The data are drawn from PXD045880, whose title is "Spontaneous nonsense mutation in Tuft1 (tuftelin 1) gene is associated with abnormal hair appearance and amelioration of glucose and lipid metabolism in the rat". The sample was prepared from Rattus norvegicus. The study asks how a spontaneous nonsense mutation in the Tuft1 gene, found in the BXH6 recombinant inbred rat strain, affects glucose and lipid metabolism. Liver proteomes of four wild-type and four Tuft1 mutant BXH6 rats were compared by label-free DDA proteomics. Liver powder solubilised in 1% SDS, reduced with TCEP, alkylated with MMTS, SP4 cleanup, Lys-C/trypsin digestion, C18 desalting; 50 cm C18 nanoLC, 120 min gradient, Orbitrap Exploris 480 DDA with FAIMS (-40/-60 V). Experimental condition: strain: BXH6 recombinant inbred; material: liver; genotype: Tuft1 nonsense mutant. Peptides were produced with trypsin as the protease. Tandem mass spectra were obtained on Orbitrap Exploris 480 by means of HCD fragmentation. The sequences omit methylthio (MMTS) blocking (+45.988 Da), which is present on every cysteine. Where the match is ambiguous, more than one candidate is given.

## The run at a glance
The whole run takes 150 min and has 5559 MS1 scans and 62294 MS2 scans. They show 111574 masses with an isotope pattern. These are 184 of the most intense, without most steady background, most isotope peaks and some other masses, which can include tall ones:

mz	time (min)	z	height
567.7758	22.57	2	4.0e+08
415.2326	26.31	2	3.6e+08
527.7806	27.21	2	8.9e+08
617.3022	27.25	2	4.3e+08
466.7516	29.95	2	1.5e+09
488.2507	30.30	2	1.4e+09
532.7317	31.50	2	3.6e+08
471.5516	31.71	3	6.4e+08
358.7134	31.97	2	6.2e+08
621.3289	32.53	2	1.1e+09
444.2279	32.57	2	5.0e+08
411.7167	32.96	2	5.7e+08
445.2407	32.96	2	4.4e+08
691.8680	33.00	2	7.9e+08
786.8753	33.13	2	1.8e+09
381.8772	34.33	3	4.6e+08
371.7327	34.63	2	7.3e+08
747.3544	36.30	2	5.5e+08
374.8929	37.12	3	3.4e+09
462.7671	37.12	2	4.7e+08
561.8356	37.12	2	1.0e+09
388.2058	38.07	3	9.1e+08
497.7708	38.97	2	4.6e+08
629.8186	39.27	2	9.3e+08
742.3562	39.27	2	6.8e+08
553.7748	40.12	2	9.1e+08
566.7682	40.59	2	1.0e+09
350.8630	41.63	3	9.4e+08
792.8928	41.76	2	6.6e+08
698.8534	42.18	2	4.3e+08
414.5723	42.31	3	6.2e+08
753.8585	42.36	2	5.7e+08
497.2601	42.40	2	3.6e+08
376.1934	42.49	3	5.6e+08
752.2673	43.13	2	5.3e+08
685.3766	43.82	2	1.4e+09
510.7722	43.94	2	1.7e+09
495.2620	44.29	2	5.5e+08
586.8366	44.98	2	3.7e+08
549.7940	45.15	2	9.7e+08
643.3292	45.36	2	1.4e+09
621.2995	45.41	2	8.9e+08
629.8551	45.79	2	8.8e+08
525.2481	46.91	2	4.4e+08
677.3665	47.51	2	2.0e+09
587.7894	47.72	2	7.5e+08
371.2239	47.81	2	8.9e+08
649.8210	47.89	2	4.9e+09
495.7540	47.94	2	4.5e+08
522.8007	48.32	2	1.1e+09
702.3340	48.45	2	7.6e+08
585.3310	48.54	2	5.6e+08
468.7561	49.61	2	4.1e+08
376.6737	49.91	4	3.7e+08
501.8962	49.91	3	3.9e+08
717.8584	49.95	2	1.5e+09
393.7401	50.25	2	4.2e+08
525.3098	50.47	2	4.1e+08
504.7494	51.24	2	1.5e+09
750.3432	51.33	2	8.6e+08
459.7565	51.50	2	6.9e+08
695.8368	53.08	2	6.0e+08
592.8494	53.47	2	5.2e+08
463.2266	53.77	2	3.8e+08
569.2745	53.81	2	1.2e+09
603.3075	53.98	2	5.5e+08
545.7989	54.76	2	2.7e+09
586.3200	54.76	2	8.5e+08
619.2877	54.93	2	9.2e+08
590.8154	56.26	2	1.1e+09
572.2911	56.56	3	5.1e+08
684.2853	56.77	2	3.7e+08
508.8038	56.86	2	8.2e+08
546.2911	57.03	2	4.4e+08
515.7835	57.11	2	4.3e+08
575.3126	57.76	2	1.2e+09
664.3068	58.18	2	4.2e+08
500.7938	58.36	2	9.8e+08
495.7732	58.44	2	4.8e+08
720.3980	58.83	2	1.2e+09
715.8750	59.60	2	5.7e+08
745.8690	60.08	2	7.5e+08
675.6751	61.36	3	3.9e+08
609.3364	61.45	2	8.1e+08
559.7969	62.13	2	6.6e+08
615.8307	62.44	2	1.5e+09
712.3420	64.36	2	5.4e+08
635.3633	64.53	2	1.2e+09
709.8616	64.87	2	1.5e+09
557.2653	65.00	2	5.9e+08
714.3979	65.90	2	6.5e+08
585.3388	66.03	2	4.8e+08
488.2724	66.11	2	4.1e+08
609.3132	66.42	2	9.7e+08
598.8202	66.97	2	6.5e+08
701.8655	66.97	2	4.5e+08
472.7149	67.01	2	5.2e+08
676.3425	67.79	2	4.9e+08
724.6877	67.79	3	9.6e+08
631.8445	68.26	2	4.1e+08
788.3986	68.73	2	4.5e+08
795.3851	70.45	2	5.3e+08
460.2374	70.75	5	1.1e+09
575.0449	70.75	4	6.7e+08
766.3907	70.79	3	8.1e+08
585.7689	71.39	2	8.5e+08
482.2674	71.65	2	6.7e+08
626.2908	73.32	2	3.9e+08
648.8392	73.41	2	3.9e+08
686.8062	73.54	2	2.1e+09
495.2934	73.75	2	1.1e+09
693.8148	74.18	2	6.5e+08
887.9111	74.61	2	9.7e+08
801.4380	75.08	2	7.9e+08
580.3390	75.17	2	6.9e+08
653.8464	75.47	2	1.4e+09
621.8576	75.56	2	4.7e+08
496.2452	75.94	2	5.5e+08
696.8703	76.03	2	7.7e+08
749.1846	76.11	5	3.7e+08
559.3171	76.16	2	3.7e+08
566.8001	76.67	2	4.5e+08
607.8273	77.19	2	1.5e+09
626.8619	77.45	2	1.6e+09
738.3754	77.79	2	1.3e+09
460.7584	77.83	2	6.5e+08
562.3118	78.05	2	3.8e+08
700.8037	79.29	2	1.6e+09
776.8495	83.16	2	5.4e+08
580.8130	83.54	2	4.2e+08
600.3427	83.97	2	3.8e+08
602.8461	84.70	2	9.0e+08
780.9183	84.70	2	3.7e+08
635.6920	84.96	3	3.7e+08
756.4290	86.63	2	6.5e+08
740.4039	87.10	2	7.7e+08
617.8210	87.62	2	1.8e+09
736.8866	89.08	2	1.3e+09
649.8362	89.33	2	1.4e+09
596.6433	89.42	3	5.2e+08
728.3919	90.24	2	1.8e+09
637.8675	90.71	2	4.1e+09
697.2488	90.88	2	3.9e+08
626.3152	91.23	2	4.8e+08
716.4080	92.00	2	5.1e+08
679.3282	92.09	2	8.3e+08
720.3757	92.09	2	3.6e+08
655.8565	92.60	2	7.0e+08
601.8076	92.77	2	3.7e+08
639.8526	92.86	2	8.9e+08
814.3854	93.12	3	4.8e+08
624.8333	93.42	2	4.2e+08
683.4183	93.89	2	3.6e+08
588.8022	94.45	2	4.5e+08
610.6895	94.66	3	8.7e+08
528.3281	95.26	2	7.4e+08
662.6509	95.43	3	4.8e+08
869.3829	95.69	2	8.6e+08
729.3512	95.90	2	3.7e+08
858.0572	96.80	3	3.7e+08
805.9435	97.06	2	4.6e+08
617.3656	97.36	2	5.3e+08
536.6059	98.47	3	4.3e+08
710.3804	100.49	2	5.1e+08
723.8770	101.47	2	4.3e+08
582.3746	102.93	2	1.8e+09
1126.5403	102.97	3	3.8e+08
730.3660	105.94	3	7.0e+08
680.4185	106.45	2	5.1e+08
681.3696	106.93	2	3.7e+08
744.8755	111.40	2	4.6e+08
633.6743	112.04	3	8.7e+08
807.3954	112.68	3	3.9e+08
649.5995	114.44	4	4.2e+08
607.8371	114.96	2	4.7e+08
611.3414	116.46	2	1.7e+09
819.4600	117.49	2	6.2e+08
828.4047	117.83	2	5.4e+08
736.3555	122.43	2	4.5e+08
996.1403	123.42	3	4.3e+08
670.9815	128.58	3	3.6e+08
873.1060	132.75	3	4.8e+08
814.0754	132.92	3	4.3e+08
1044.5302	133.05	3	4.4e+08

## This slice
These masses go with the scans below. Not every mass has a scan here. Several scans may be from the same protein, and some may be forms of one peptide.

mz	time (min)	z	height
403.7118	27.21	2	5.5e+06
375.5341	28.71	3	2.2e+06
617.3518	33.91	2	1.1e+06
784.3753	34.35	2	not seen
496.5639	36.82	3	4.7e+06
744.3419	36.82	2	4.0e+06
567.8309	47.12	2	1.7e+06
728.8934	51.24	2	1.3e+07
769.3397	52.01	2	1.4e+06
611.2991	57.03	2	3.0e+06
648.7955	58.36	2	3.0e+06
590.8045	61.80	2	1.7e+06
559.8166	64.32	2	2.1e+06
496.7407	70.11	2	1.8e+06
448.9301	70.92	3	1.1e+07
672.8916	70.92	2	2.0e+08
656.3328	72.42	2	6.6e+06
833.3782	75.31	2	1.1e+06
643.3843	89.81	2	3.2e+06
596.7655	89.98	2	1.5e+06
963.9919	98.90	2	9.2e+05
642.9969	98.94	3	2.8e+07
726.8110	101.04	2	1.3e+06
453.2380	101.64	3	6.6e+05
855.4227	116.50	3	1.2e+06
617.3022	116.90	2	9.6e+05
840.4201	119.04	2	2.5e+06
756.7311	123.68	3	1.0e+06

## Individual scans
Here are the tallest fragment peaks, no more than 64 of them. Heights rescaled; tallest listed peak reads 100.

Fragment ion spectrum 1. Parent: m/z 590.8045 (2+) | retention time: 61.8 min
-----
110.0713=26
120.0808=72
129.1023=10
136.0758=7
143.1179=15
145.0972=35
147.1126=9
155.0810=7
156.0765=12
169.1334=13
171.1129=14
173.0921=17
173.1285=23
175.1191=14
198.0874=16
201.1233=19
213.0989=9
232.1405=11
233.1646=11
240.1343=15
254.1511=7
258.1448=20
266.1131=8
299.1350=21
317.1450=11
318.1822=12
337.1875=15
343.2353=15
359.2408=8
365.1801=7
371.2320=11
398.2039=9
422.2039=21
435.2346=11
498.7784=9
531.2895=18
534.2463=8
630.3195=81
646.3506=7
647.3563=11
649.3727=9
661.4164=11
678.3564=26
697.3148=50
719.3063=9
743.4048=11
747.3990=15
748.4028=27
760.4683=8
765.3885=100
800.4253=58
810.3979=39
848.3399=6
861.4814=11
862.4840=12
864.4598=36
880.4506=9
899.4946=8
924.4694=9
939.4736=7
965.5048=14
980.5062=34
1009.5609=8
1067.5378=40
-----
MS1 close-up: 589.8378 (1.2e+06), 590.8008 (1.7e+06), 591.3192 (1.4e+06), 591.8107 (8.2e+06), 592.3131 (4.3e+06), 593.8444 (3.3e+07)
Fragment annotation:
- y1+, 175.12
- y3+, 359.24
- y5+, 531.29
- y6+, 678.36
- y7+, 765.39
- y8+, 864.46
- y9+, 965.50
- b4+, 317.15
- b3-H2O+, 198.09
- b4-H2O+, 299.14
- b5-H2O+, 398.20
- imm(F), 120.08
Leading candidate: GSATVSFGDLAR 99%

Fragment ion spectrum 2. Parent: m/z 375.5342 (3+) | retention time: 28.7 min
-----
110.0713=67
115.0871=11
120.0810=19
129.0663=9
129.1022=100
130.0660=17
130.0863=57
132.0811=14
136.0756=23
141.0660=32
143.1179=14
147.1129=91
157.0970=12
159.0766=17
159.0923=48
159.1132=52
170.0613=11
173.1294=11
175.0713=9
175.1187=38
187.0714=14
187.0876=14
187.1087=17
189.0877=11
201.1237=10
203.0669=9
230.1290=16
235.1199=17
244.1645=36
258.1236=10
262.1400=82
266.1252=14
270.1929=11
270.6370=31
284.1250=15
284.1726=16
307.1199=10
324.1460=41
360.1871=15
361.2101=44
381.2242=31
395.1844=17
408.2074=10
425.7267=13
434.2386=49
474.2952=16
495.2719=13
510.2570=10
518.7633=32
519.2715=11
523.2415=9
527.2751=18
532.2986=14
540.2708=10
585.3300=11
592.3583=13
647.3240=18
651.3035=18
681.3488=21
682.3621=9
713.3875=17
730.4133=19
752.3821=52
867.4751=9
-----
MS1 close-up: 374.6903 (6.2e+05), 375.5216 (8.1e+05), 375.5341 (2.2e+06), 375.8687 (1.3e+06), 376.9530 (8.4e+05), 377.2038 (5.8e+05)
Fragment annotation:
- y1+, 147.11
- y2+, 262.14
- y3+, 361.21
- y4+, 474.30
- y6+, 730.41
- y7+, 867.48
- y7++, 434.24
- y8++, 527.28
- b2+, 258.12
- b3+, 395.18
- b4+, 523.24
- b5+, 651.30
- y1-H2O+, 129.10
- y1-NH3+, 130.09
- y5-NH3+, 585.33
- y6-NH3+, 713.39
- y7-NH3++, 425.73
- y8-NH3++, 518.76
- b3-H2O++, 189.09
- a2+, 230.13
- internal HQ, 266.13
- internal WH, 324.15
- imm(H), 110.07
- imm(W), 159.09
Leading candidate: AWHQQLVDK 99%

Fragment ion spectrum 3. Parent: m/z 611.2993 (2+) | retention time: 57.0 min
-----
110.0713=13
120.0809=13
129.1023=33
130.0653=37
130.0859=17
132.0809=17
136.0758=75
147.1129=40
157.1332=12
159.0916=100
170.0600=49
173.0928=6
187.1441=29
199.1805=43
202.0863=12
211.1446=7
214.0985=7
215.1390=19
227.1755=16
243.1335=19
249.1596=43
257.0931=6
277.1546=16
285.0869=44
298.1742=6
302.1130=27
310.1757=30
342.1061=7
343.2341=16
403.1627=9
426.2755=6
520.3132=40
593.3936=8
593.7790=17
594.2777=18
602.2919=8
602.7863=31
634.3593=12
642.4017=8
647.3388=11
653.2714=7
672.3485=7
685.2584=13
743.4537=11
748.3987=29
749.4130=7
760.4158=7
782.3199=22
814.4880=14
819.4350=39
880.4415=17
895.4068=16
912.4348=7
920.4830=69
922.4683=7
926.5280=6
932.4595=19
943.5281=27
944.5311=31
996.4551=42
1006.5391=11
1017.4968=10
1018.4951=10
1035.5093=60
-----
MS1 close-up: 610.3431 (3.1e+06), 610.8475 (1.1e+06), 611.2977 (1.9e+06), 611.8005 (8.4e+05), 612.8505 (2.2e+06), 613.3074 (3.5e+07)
Fragment annotation:
- y1+, 147.11
- y2+, 310.18
- y4+, 520.31
- y5+, 634.36
- y6+, 748.40
- y7+, 819.44
- y8+, 920.48
- y9+, 1035.51
- b2+, 302.11
- b3+, 403.16
- y1-H2O+, 129.10
- y1-NH3+, 130.09
- y9-H2O+, 1017.50
- b6-NH3+, 685.26
- precursor-H2O++, 602.29
- precursor-NH3++, 602.79
- internal TA, 173.09
- internal PL, 211.14
- internal LY-CO, 249.16
- internal LY, 277.15
- imm(Y), 136.08
- imm(W), 159.09
- y9-H2O+ M+1, 1018.50
Leading candidate: WDTANNPLYK 99%

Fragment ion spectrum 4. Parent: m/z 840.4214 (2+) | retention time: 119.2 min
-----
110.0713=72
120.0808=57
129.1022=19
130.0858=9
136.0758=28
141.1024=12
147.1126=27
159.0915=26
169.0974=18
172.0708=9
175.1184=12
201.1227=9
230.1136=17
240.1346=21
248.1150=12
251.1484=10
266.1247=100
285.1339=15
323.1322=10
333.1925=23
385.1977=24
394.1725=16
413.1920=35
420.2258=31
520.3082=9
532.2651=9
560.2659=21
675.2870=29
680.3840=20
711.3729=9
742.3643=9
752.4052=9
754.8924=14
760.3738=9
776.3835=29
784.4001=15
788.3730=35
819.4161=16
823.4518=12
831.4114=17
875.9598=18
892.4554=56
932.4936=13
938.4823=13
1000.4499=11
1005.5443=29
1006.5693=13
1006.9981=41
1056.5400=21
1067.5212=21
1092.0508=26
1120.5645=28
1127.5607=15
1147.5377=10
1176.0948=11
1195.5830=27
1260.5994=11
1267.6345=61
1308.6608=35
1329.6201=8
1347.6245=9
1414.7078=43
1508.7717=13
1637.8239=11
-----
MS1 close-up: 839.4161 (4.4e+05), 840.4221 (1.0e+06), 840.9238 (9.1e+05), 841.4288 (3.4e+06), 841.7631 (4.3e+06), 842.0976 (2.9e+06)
Fragment annotation:
- y1+, 147.11
- y2+, 333.19
- y3+, 420.23
- y5+, 680.38
- y7+, 892.46
- y8+, 1005.54
- y9+, 1120.56
- y10+, 1267.63
- y11+, 1414.71
- y12++, 776.38
- b3+, 266.12
- b4+, 413.19
- b5+, 560.27
- b6+, 675.29
- b7+, 788.37
- b9+, 1000.45
- b11+, 1260.60
- b12+, 1347.62
- y1-H2O+, 129.10
- y1-NH3+, 130.09
- b3-H2O+, 248.12
- b12-H2O+, 1329.62
- a4+, 385.20
- a5+, 532.27
- a7+, 760.37
- precursor-H2O++, 831.41
- internal LS, 201.12
- internal HF, 285.13
- imm(H), 110.07
- imm(F), 120.08
- imm(W), 159.09
Leading candidate: AGHFFDLPDFLSWK 99%

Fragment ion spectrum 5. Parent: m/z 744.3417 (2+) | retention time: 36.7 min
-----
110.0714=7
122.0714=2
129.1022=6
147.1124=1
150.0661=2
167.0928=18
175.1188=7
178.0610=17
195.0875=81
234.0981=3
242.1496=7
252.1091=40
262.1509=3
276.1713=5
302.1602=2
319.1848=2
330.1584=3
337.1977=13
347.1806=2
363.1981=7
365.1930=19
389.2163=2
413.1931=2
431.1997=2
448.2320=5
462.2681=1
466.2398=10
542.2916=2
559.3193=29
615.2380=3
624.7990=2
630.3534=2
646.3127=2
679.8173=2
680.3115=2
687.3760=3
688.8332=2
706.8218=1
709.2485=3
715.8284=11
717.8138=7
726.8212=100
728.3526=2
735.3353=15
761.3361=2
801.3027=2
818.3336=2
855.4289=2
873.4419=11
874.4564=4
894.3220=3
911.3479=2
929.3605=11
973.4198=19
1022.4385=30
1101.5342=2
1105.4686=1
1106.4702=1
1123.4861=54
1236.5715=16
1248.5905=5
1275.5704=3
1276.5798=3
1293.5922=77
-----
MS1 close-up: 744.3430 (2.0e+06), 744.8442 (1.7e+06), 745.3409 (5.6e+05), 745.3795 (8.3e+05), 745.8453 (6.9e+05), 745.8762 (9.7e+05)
Fragment annotation:
- y1+, 175.12
- y2+, 262.15
- y3+, 363.20
- y4+, 462.27
- y5+, 559.32
- y6+, 687.38
- y8+, 873.44
- y9+, 1022.44
- y10+, 1123.49
- y11+, 1236.57
- y12+, 1293.59
- y13++, 715.83
- b2+, 195.09
- b3+, 252.11
- b4+, 365.19
- b5+, 466.24
- b6+, 615.24
- b8+, 801.30
- b9+, 929.36
- y5-NH3+, 542.29
- y8-H2O+, 855.43
- y10-H2O+, 1105.47
- y12-H2O+, 1275.57
- y13-H2O++, 706.82
- b3-H2O+, 234.10
- b4-H2O+, 347.18
- b5-H2O+, 448.23
- b9-H2O+, 911.35
- a2+, 167.09
- a4+, 337.20
- precursor-H2O++, 735.34
- imm(H), 110.07
- y10-H2O+ M+1, 1106.47
- y12-H2O+ M+1, 1276.58
Leading candidate: GHGLTCEGQPVTSR 99%

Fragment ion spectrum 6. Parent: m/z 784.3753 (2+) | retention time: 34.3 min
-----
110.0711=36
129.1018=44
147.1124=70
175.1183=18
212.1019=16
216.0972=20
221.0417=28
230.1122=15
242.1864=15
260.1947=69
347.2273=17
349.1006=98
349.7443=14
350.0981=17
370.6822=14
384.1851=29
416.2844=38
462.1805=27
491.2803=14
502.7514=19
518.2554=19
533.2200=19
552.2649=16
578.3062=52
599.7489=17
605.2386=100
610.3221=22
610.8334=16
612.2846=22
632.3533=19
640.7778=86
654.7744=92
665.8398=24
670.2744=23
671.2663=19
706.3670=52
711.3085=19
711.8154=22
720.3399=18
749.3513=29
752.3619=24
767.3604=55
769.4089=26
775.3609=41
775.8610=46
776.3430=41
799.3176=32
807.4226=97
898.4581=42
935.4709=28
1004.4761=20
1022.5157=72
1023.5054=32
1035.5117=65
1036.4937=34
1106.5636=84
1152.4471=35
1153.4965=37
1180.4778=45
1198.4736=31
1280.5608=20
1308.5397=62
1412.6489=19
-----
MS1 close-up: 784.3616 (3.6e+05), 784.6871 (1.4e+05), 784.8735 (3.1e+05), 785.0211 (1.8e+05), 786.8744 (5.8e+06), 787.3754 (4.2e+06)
Fragment annotation:
- y1+, 147.11
- y2+, 260.19
- y4+, 416.28
- y6+, 632.35
- y7+, 769.41
- y8+, 898.46
- y9+, 1035.51
- y9++, 518.26
- y10+, 1106.56
- y11++, 610.32
- b2+, 221.04
- b3+, 349.10
- b4+, 462.18
- b5+, 533.22
- b6+, 670.27
- b7+, 799.32
- b10+, 1152.45
- b11++, 605.24
- b12+, 1308.54
- b12++, 654.77
- b13++, 711.31
- y1-H2O+, 129.10
- y2-H2O+, 242.19
- y12-NH3++, 665.84
- precursor-H2O++, 775.36
- precursor-NH3++, 775.86
- imm(H), 110.07
- b13++ M+1, 711.82
Leading candidate: ACQIAHEHTDGVIK 99%

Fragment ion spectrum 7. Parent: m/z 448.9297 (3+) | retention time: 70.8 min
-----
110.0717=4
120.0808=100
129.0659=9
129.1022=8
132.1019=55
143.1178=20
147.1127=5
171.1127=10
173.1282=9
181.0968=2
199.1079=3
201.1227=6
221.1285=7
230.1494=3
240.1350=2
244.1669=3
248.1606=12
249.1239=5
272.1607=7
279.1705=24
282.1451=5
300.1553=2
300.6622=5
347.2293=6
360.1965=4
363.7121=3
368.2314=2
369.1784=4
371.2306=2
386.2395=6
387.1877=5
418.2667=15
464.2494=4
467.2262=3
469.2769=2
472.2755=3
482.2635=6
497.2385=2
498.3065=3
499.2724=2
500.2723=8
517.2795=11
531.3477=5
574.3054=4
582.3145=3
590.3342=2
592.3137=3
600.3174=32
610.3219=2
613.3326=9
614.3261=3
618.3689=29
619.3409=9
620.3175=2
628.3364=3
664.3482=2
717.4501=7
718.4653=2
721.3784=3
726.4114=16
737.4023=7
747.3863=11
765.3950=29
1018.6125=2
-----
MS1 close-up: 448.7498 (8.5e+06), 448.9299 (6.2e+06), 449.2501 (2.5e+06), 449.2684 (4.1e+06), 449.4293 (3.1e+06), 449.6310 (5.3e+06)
Fragment annotation:
- y1+, 147.11
- y2+, 248.16
- y3+, 347.23
- y4+, 418.27
- y5+, 531.35
- y7+, 717.45
- y10+, 1018.61
- b2+, 129.07
- b7+, 628.34
- y1-H2O+, 129.10
- y2-H2O+, 230.15
- y4-NH3++, 201.12
- b6-H2O+, 497.24
- b7-H2O+, 610.32
Leading candidate: GAPTTSLVSIAVTK 90%

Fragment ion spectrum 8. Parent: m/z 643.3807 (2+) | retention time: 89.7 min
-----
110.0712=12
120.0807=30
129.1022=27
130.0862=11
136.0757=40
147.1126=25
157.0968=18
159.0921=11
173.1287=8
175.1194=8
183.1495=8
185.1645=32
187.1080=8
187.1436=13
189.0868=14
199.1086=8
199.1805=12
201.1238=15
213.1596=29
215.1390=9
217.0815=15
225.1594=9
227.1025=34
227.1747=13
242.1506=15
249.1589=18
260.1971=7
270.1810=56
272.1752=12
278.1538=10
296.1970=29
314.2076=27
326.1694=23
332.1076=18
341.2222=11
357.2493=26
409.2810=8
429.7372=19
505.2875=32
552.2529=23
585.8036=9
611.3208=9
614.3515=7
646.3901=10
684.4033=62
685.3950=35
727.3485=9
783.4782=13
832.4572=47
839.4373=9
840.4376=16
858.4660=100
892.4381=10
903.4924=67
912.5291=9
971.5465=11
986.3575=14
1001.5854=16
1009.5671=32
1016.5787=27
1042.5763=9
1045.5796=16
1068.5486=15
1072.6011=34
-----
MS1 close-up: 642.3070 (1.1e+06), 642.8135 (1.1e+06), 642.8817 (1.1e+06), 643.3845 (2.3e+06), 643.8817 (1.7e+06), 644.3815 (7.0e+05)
Fragment annotation:
- y1+, 147.11
- y2+, 260.20
- y3+, 357.25
- y5+, 614.35
- y7+, 832.46
- y8+, 903.49
- y9+, 1016.58
- b2+, 157.10
- b3+, 270.18
- y1-NH3+, 130.09
- a2+, 129.10
- imm(F), 120.08
Leading candidate: GVLLAFAEQPIK 99%

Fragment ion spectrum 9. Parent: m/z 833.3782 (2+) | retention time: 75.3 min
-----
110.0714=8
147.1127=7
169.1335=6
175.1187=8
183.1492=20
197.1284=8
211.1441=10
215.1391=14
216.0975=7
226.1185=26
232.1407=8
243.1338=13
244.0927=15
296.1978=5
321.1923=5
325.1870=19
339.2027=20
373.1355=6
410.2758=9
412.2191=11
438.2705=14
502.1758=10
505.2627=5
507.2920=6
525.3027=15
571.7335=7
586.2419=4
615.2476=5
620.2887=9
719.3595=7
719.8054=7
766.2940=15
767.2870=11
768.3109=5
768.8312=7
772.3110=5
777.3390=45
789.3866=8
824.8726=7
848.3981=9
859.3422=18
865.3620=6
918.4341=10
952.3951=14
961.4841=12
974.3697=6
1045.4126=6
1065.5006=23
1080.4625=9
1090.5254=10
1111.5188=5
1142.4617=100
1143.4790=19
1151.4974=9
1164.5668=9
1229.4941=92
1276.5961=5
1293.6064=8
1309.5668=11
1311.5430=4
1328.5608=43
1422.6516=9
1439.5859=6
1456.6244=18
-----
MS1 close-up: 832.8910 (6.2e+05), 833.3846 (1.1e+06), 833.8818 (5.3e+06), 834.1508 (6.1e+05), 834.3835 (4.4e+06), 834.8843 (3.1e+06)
Fragment annotation:
- y1+, 147.11
- y6+, 789.39
- y7+, 918.43
- y8+, 1065.50
- y9+, 1164.57
- y10+, 1293.61
- y11+, 1422.65
- b2+, 244.09
- b3+, 373.14
- b4+, 502.18
- y10-NH3+, 1276.60
- b7-H2O+, 859.34
- a2+, 216.10
Leading candidate: NEEEVFEWNNEVK 99%

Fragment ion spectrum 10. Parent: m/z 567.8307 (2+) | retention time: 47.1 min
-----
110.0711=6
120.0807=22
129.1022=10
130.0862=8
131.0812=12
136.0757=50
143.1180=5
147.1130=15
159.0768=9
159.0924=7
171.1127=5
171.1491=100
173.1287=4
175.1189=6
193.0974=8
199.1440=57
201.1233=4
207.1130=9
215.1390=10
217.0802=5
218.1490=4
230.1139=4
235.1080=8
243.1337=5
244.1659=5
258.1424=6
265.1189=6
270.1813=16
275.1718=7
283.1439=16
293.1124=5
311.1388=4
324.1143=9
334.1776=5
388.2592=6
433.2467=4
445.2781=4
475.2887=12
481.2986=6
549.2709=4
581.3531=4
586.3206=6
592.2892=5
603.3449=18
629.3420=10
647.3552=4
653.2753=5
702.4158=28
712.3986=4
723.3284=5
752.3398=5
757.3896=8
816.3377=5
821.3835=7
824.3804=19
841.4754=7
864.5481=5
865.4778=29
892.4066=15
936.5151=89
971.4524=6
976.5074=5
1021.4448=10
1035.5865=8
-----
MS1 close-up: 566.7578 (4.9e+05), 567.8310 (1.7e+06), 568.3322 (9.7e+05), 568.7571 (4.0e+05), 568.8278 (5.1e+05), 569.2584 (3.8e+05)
Fragment annotation:
- y1+, 147.11
- y2+, 275.17
- y3+, 388.26
- y4+, 475.29
- y5+, 603.34
- y6+, 702.42
- y7+, 865.48
- y8+, 936.52
- y9+, 1035.59
- b2+, 199.14
- b3+, 270.18
- b4+, 433.25
- y1-H2O+, 129.10
- y1-NH3+, 130.09
- y2-NH3+, 258.14
- y5-NH3+, 586.32
- a2+, 171.15
- internal VA-CO, 143.12
- internal VA, 171.11
- internal SL-CO, 173.13
- internal SL, 201.12
- internal AY-CO, 207.11
- internal AY, 235.11
- internal VAY, 334.18
- imm(Y), 136.08
Leading candidate: VVAYVQSLQK 99%

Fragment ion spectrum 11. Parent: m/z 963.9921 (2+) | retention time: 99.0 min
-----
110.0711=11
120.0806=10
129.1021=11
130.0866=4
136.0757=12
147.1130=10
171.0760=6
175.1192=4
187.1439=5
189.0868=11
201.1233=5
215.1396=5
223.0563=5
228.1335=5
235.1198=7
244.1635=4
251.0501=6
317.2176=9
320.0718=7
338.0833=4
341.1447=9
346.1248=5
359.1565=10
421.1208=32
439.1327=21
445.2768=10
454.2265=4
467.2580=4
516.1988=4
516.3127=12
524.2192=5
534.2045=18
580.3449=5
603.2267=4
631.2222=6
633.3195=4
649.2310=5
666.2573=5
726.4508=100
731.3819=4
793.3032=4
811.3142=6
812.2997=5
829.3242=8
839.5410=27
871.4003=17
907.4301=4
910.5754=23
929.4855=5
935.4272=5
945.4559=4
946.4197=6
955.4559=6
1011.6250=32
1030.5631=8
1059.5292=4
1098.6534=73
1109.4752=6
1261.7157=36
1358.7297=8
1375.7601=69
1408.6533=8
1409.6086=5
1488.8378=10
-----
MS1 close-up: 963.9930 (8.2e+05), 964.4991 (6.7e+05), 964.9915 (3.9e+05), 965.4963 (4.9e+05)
Fragment annotation:
- y1+, 147.11
- y3+, 317.22
- y4+, 445.28
- y5+, 516.31
- y7+, 726.45
- y8+, 839.54
- y9+, 910.58
- y10+, 1011.63
- y11+, 1098.65
- y12+, 1261.72
- y13+, 1375.76
- y14+, 1488.84
- b2+, 189.09
- b3+, 338.08
- b4+, 439.13
- b6+, 666.26
- b7+, 829.32
- y1-H2O+, 129.10
- y1-NH3+, 130.09
- y13-NH3+, 1358.73
- b2-H2O+, 171.08
- b3-H2O+, 320.07
- b4-H2O+, 421.12
- b5-H2O+, 534.20
- b6-NH3+, 649.23
- b7-H2O+, 811.31
- b7-NH3+, 812.30
- internal TI-CO, 187.14
- internal TI, 215.14
- internal TC-CO, 223.06
- internal IN, 228.13
- internal TC, 251.05
- internal PLAQG, 467.26
- internal PLAQGI, 580.34
- imm(Y), 136.08
Leading candidate: STCTINYSTALPLAQGIK 99%

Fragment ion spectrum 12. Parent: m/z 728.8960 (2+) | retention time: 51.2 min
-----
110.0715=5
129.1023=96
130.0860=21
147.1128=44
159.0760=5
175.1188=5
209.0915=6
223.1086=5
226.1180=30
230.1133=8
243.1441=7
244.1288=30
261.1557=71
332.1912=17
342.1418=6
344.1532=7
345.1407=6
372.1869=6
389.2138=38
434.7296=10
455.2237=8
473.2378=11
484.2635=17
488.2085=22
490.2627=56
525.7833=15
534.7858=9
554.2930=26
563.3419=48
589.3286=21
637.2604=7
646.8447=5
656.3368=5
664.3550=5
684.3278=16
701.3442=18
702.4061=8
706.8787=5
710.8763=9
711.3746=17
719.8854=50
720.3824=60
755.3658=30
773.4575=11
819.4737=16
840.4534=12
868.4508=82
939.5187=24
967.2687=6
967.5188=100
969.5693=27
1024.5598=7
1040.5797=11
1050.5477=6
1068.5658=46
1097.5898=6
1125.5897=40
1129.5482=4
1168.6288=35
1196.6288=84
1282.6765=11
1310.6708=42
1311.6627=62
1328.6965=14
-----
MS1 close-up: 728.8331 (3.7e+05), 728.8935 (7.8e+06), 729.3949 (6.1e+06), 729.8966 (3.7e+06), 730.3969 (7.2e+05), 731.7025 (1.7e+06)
Fragment annotation:
- y1+, 147.11
- y2+, 261.16
- y3+, 332.19
- y4+, 389.21
- y5+, 490.26
- y6+, 589.33
- y7+, 702.41
- y8+, 773.46
- y10+, 969.57
- y11++, 563.34
- b4+, 488.21
- b6+, 684.33
- b7+, 755.37
- b8+, 868.45
- b8++, 434.73
- b9+, 967.52
- b9++, 484.26
- b10+, 1068.57
- b10++, 534.79
- b11+, 1125.59
- b12+, 1196.63
- b13+, 1310.67
- y1-H2O+, 129.10
- y1-NH3+, 130.09
- y2-H2O+, 243.14
- y2-NH3+, 244.13
- y4-NH3+, 372.19
- y5-NH3+, 473.24
- b10-H2O+, 1050.55
- b10-H2O++, 525.78
- b11-H2O++, 554.29
- a6+, 656.34
- a8+, 840.45
- a9+, 939.52
- a11+, 1097.59
- a12+, 1168.63
- a13+, 1282.68
- precursor-H2O++, 719.89
- precursor-NH3++, 720.38
- internal TG, 159.08
- internal TGA, 230.11
- internal TGAN, 344.15
- b13+ M+1, 1311.66
Leading candidate: (ac)-SSDRPVALVTGANK 99%

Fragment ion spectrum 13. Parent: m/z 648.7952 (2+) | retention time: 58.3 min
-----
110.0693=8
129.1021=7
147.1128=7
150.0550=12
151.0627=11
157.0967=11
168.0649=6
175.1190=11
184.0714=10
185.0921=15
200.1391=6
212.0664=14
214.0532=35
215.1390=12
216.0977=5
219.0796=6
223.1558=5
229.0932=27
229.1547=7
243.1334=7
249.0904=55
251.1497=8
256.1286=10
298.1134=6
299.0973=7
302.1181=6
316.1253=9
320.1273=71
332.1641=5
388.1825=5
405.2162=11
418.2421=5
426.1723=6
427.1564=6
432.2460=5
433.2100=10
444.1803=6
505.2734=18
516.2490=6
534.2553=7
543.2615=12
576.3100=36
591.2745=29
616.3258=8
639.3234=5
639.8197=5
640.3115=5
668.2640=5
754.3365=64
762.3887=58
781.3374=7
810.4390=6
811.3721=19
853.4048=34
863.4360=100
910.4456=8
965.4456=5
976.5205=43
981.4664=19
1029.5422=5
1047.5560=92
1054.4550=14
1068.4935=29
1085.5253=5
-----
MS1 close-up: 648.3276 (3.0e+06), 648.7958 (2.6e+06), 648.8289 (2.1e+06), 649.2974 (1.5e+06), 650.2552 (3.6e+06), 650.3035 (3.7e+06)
Fragment annotation:
- y1+, 147.11
- y4+, 432.25
- y10+, 1054.46
- b2+, 243.13
- y1-H2O+, 129.10
- a2+, 215.14
Leading candidate: LEGTDLSCPTSK 90%
Probably mixed in: TM(ox)ALTWASSGVR, 2+, precursor 648.33. Ions: y1+ 175.12, b2+ 249.09, b3+ 320.13, y4+ 418.24, b4+ 433.21, y5+ 505.27, b5+ 534.26, y6+ 576.31, y7+ 762.39, y8+ 863.44, b9+ 965.45, y9+ 976.52, y10+ 1047.56

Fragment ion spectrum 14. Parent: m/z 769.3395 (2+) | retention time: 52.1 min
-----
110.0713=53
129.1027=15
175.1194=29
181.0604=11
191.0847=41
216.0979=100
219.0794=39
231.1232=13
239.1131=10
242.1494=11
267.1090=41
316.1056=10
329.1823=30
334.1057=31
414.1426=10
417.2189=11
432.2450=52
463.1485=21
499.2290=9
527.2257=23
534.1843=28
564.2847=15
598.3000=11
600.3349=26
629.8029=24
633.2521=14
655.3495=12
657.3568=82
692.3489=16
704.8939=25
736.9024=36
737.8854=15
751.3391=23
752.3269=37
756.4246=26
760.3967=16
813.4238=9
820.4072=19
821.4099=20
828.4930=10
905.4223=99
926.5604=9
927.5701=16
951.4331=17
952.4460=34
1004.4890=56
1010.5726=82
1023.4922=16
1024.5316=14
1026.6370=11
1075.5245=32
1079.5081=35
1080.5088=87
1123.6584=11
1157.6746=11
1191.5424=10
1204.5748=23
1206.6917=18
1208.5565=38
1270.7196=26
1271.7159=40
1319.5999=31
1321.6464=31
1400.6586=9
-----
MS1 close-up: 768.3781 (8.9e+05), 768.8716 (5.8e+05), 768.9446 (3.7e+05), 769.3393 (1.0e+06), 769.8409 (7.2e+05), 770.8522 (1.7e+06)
Fragment annotation:
- y4+, 432.25
- y6+, 600.33
- y7+, 657.36
- y7++, 329.18
- y8+, 756.42
- y9+, 905.42
- y10+, 1004.49
- y11+, 1075.52
- y12+, 1204.57
- y13+, 1319.60
- b2+, 219.08
- b3+, 334.11
- b4+, 463.15
- b5+, 534.18
- b6+, 633.25
- y1-H2O+, 129.10
- a2+, 191.08
Leading candidate: M(ox)ADEAVCVGPAPTSK 99%
Probably mixed in: SQLQGAMQQFNQR, 2+, precursor 768.38. Ions: y1+ 175.12, b2+ 216.10, y3+ 417.22, y4+ 564.28, y5+ 692.35, y6+ 820.41, y9+ 1079.51

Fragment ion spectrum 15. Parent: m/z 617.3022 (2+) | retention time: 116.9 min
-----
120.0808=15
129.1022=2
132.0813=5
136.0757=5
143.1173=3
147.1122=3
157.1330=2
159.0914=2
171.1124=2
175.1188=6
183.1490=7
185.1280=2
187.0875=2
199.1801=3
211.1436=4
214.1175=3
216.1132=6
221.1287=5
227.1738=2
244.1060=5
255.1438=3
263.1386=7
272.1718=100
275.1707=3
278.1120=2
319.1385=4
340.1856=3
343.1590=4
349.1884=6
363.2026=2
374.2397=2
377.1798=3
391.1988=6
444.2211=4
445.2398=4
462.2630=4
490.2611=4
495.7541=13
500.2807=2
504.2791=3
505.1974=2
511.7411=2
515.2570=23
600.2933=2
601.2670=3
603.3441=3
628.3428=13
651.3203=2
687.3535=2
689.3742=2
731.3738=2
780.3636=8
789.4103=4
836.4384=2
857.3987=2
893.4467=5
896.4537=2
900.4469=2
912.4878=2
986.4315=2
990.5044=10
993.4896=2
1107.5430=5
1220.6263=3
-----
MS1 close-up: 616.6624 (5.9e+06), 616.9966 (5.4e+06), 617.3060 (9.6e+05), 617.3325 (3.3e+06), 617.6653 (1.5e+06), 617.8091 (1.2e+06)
Fragment annotation:
- y1+, 147.11
- y5+, 651.32
- y6+, 780.36
- y7+, 893.45
- y8+, 990.50
- y8++, 495.75
- b2+, 244.11
- y1-H2O+, 129.10
- a2+, 216.11
- imm(W), 159.09
Leading candidate: GWPLELLCEK 80% or GWPLELICEK 20%
The I/L forms fit the peaks equally well.

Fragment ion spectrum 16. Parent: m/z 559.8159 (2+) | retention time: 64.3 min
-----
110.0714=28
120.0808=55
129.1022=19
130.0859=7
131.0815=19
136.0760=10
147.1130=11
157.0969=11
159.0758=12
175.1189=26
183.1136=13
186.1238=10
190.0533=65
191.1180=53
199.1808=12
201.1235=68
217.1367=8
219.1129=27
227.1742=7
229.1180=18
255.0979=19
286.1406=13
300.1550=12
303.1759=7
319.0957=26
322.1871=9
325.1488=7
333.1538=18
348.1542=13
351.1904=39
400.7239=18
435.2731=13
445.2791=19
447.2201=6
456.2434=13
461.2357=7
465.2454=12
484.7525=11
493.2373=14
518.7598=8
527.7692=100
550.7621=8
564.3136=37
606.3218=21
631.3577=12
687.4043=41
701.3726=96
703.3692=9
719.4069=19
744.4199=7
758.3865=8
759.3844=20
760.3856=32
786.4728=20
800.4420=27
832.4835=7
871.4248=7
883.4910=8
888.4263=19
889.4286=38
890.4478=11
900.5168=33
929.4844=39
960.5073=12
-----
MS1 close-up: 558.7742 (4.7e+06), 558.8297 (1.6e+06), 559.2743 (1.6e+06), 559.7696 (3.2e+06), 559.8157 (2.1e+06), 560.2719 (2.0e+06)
Fragment annotation:
- y1+, 147.11
- y4+, 445.28
- y6+, 687.40
- y7+, 786.47
- y8+, 900.52
- b2+, 219.11
- b3+, 333.15
- y1-H2O+, 129.10
- y1-NH3+, 130.09
- y8-NH3+, 883.49
- a2+, 191.12
- internal NVEL, 456.24
- imm(F), 120.08
Leading candidate: AFNVELAQVK 99%

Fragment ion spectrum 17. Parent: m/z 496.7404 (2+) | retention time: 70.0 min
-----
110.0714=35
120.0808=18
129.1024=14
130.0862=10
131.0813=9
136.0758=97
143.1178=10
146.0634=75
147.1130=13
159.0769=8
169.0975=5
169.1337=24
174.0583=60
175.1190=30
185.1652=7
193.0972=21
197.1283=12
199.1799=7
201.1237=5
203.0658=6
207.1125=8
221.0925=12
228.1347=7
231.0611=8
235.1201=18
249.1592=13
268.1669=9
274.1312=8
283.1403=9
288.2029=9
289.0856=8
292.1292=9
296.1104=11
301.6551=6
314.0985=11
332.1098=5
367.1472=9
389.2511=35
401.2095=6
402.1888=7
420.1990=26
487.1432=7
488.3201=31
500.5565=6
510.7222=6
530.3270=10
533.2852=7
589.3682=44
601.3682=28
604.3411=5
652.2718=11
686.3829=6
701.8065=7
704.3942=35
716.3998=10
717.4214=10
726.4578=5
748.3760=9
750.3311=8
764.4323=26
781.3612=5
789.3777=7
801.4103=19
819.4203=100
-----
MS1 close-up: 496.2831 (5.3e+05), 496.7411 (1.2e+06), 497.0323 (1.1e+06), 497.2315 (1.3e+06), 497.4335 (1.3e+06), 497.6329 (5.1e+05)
Fragment annotation:
- y1+, 175.12
- y2+, 288.20
- y4+, 488.32
- y6+, 704.39
- y7+, 819.42
- b1+, 174.06
- b2+, 289.09
- y6-H2O+, 686.38
- y7-H2O+, 801.41
- y7-H2O++, 401.21
- a1+, 146.06
- internal DES-H2O, 314.10
- internal DES, 332.11
Leading candidate: (ac)-MDESSILR 98%

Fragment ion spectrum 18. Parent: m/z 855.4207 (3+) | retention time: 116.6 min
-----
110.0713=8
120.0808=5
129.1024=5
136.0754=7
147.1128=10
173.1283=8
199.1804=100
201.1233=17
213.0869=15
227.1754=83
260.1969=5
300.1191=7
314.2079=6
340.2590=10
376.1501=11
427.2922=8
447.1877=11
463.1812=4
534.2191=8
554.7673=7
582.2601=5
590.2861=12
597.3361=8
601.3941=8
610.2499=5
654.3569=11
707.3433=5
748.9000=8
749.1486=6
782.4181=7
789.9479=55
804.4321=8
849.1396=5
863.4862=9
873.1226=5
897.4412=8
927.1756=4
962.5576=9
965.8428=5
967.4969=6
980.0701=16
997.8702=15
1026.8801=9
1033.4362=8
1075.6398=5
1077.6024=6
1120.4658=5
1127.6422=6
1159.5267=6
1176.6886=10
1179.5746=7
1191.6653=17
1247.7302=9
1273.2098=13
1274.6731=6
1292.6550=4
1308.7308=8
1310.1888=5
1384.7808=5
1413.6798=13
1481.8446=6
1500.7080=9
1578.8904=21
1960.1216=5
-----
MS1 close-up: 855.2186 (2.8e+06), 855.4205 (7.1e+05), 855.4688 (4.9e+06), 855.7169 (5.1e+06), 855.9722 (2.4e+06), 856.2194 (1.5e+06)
Fragment annotation:
- y5+, 597.34
- y6+, 654.36
- y8+, 782.42
- y9+, 897.44
- y11+, 1159.53
- b10++, 554.77
- b11+, 1179.57
- b11++, 590.29
- b12+, 1292.66
- imm(H), 110.07
Leading candidate: NVGHTLEVEEALLCLDGAGPPDLR 90%

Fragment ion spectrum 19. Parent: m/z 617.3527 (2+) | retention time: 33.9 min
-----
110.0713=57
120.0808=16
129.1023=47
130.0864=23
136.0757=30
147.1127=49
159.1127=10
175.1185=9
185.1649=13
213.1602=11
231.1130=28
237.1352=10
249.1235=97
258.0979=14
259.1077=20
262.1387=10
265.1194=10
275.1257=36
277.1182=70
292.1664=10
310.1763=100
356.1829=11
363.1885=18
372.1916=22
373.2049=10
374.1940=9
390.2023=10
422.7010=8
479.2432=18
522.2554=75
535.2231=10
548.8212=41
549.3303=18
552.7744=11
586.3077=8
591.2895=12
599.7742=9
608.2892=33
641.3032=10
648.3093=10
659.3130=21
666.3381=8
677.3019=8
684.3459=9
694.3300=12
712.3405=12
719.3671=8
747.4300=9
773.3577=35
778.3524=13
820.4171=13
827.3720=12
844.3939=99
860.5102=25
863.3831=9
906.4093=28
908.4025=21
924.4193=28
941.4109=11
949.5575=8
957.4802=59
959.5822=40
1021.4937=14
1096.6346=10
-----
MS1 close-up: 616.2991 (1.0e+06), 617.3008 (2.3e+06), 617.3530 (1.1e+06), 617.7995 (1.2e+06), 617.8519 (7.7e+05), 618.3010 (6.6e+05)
Fragment annotation:
- y1+, 147.11
- y2+, 262.14
- y3+, 363.19
- y7+, 747.43
- y8+, 860.51
- y9+, 959.58
- y10+, 1096.63
- y10++, 548.82
- b2+, 275.13
- b3+, 374.19
- y1-H2O+, 129.10
- y1-NH3+, 130.09
- b3-H2O+, 356.18
- imm(H), 110.07
Leading candidate: HHVLGTIITDK 99%

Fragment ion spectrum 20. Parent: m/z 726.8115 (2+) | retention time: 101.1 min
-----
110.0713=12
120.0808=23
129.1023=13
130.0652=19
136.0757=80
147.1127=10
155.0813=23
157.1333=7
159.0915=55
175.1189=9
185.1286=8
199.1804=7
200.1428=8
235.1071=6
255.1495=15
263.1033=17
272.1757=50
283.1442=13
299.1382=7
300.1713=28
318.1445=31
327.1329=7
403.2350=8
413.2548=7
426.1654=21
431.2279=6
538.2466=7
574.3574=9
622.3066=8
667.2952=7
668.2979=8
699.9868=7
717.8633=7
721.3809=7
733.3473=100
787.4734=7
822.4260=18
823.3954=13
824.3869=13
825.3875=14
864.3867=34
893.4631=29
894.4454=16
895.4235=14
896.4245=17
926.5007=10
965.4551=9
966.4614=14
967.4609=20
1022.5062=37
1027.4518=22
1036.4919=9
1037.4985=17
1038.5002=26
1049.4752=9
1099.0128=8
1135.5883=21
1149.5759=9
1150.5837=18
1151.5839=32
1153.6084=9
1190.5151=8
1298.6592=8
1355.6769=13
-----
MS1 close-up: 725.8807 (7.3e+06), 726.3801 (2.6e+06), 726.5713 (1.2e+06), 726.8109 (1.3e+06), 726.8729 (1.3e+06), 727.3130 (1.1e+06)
Fragment annotation:
- y1+, 175.12
- y7+, 733.35
- y8+, 864.39
- y9+, 1027.45
- y10+, 1190.52
- b2+, 263.10
- b3+, 426.17
- a2+, 235.11
- imm(F), 120.08
- imm(Y), 136.08
Leading candidate: FDYYMPAIAGCR 90%

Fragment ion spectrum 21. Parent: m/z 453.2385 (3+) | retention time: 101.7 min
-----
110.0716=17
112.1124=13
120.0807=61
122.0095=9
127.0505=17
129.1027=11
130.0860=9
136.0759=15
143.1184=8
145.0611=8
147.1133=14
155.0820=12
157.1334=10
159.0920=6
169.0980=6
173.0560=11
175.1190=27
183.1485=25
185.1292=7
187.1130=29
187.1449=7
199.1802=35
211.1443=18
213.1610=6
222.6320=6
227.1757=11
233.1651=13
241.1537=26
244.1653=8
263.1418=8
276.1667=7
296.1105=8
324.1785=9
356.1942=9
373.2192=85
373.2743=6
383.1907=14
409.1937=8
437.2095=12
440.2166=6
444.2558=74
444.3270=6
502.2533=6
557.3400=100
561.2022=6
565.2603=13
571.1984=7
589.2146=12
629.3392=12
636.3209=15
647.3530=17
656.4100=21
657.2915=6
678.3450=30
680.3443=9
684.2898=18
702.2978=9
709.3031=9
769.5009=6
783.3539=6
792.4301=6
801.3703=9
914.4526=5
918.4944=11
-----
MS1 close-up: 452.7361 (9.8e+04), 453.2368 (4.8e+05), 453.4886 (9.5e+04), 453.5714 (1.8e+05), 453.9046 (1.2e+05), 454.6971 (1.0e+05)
Fragment annotation:
- y1+, 175.12
- y2+, 276.17
- y3+, 373.22
- y3++, 187.11
- y4+, 444.26
- y4++, 222.63
- y5+, 557.34
- y6+, 656.41
- y7+, 769.50
- y8+, 918.49
- b2+, 173.06
- b5+, 440.22
- b6+, 589.21
- b7+, 702.30
- b8+, 801.37
- b9+, 914.45
- y3-NH3+, 356.19
- b6-H2O+, 571.20
- b7-H2O+, 684.29
- b8-H2O+, 783.35
- a2+, 145.06
- internal GP, 155.08
- internal LA-CO, 157.13
- internal AP, 169.10
- internal PI-CO, 183.15
- internal LA, 185.13
- internal PI, 211.14
- internal LV, 213.16
- internal DGPI, 383.19
Leading candidate: GDGPICLVLAPTR 99%

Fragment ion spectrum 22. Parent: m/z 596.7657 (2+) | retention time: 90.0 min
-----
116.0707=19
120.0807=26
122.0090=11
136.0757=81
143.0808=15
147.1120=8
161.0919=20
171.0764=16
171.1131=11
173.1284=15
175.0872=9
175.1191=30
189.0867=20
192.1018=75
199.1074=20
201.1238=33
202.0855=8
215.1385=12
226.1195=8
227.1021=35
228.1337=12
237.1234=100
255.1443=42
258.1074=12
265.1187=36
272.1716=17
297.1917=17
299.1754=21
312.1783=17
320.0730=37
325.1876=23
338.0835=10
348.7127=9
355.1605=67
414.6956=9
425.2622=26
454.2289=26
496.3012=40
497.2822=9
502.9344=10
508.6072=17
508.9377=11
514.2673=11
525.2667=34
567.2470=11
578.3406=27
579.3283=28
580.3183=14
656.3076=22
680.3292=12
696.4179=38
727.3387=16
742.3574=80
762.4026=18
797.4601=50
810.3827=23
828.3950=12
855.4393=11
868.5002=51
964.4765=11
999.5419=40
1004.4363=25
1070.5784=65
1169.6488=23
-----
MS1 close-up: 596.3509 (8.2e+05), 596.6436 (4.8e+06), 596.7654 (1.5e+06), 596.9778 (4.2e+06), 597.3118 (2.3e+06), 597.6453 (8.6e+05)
Fragment annotation:
- y1+, 147.11
- y4+, 514.27
- y6+, 742.36
- y7+, 855.44
- y8+, 1004.44
- b2+, 189.09
- b3+, 338.08
- b2-H2O+, 171.08
- b3-H2O+, 320.07
- a2+, 161.09
- imm(F), 120.08
- imm(Y), 136.08
Leading candidate: STCLPMFGYK 99%

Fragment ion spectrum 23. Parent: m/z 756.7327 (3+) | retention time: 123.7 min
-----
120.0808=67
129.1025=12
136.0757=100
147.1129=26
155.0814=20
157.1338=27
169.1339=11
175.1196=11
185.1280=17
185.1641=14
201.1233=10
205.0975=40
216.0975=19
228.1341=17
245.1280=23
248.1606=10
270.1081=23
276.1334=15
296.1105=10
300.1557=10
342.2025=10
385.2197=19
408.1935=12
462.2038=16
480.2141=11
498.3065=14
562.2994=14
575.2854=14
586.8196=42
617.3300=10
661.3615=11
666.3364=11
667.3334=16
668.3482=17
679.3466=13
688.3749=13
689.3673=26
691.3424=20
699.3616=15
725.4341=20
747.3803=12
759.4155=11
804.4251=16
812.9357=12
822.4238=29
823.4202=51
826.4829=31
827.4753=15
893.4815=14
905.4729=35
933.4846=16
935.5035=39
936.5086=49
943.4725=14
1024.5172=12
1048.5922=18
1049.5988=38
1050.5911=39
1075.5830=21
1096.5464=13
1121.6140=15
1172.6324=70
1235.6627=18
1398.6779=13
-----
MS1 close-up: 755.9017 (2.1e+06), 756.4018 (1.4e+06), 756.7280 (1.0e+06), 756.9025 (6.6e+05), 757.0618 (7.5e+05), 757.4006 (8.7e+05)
Fragment annotation:
- y1+, 147.11
- y4+, 562.30
- y5+, 691.34
- y6+, 804.43
- y7+, 905.47
- y9+, 1075.58
- y10+, 1172.63
- y10++, 586.82
- y11++, 668.35
- b2+, 228.13
- b7+, 689.37
- b9+, 933.48
- b10+, 1096.55
- y1-H2O+, 129.10
- internal PFY, 408.19
- imm(F), 120.08
- imm(Y), 136.08
Leading candidate: VQSFGGIPFYPGITLETWQK 99%

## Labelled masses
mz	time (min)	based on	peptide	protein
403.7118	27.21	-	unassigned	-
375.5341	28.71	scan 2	AWHQQLVDK	Tymp
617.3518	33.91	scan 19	HHVLGTIITDK	Nomo1
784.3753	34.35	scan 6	ACQIAHEHTDGVIK	Cyp4a2 (or a close relative)
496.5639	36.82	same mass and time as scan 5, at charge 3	GHGLTCEGQPVTSR	Fggy
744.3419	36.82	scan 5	GHGLTCEGQPVTSR	Fggy
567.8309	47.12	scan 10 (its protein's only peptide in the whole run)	VVAYVQSLQK	Rabggtb (rests on one peptide)
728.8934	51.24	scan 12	(ac)-SSDRPVALVTGANK	Cbr1
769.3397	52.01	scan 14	M(ox)ADEAVCVGPAPTSK	Pcca
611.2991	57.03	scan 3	WDTANNPLYK	Itgb3
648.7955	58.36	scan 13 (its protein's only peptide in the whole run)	LEGTDLSCPTSK	Akap13 (rests on one peptide)
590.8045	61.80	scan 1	GSATVSFGDLAR	Ndufaf5
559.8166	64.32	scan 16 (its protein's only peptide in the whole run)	AFNVELAQVK	Ndufaf6 (rests on one peptide)
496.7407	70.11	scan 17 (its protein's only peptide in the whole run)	(ac)-MDESSILR	Mast4 (rests on one peptide)
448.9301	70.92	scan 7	GAPTTSLVSIAVTK	Aldh7a1
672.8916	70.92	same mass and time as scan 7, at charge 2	GAPTTSLVSIAVTK	Aldh7a1
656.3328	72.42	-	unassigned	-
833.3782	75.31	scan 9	NEEEVFEWNNEVK	Aldh7a1
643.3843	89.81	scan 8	GVLLAFAEQPIK	Fggy
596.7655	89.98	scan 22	STCLPMFGYK	Itgb3
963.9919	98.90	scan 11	STCTINYSTALPLAQGIK	Aldh7a1
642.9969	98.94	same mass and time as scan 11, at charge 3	STCTINYSTALPLAQGIK	Aldh7a1
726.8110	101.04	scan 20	FDYYMPAIAGCR	Ada
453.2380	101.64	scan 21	GDGPICLVLAPTR	Ddx5
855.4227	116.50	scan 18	NVGHTLEVEEALLCLDGAGPPDLR	Tymp
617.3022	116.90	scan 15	GWPLELLCEK (I or L uncertain)	Ilf3 (or a close relative)
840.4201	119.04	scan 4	AGHFFDLPDFLSWK	Fggy
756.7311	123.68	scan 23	VQSFGGIPFYPGITLETWQK	Mpeg1

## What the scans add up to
- Scans 2 and 18: 2 peptides of Thymidine phosphorylase (Tymp, Q5FVR2). These scans cover residues 100-108 and 273-296 of its 476 residues.
- Scans 3 and 22: 2 peptides of Integrin beta-3 (Itgb3, Q8R2H2). These scans cover residues 207-216 and 764-773 of its 787 residues.
- Scans 4, 5 and 8: 3 peptides of FGGY carbohydrate kinase domain-containing protein (Fggy, F1LSP9). These scans cover residues 62-73, 196-209 and 306-319 of its 582 residues.
- Scans 7, 9 and 11: 3 peptides of Alpha-aminoadipic semialdehyde dehydrogenase (Aldh7a1, Q64057). These scans cover residues 219-232, 440-452 and 520-537 of its 539 residues.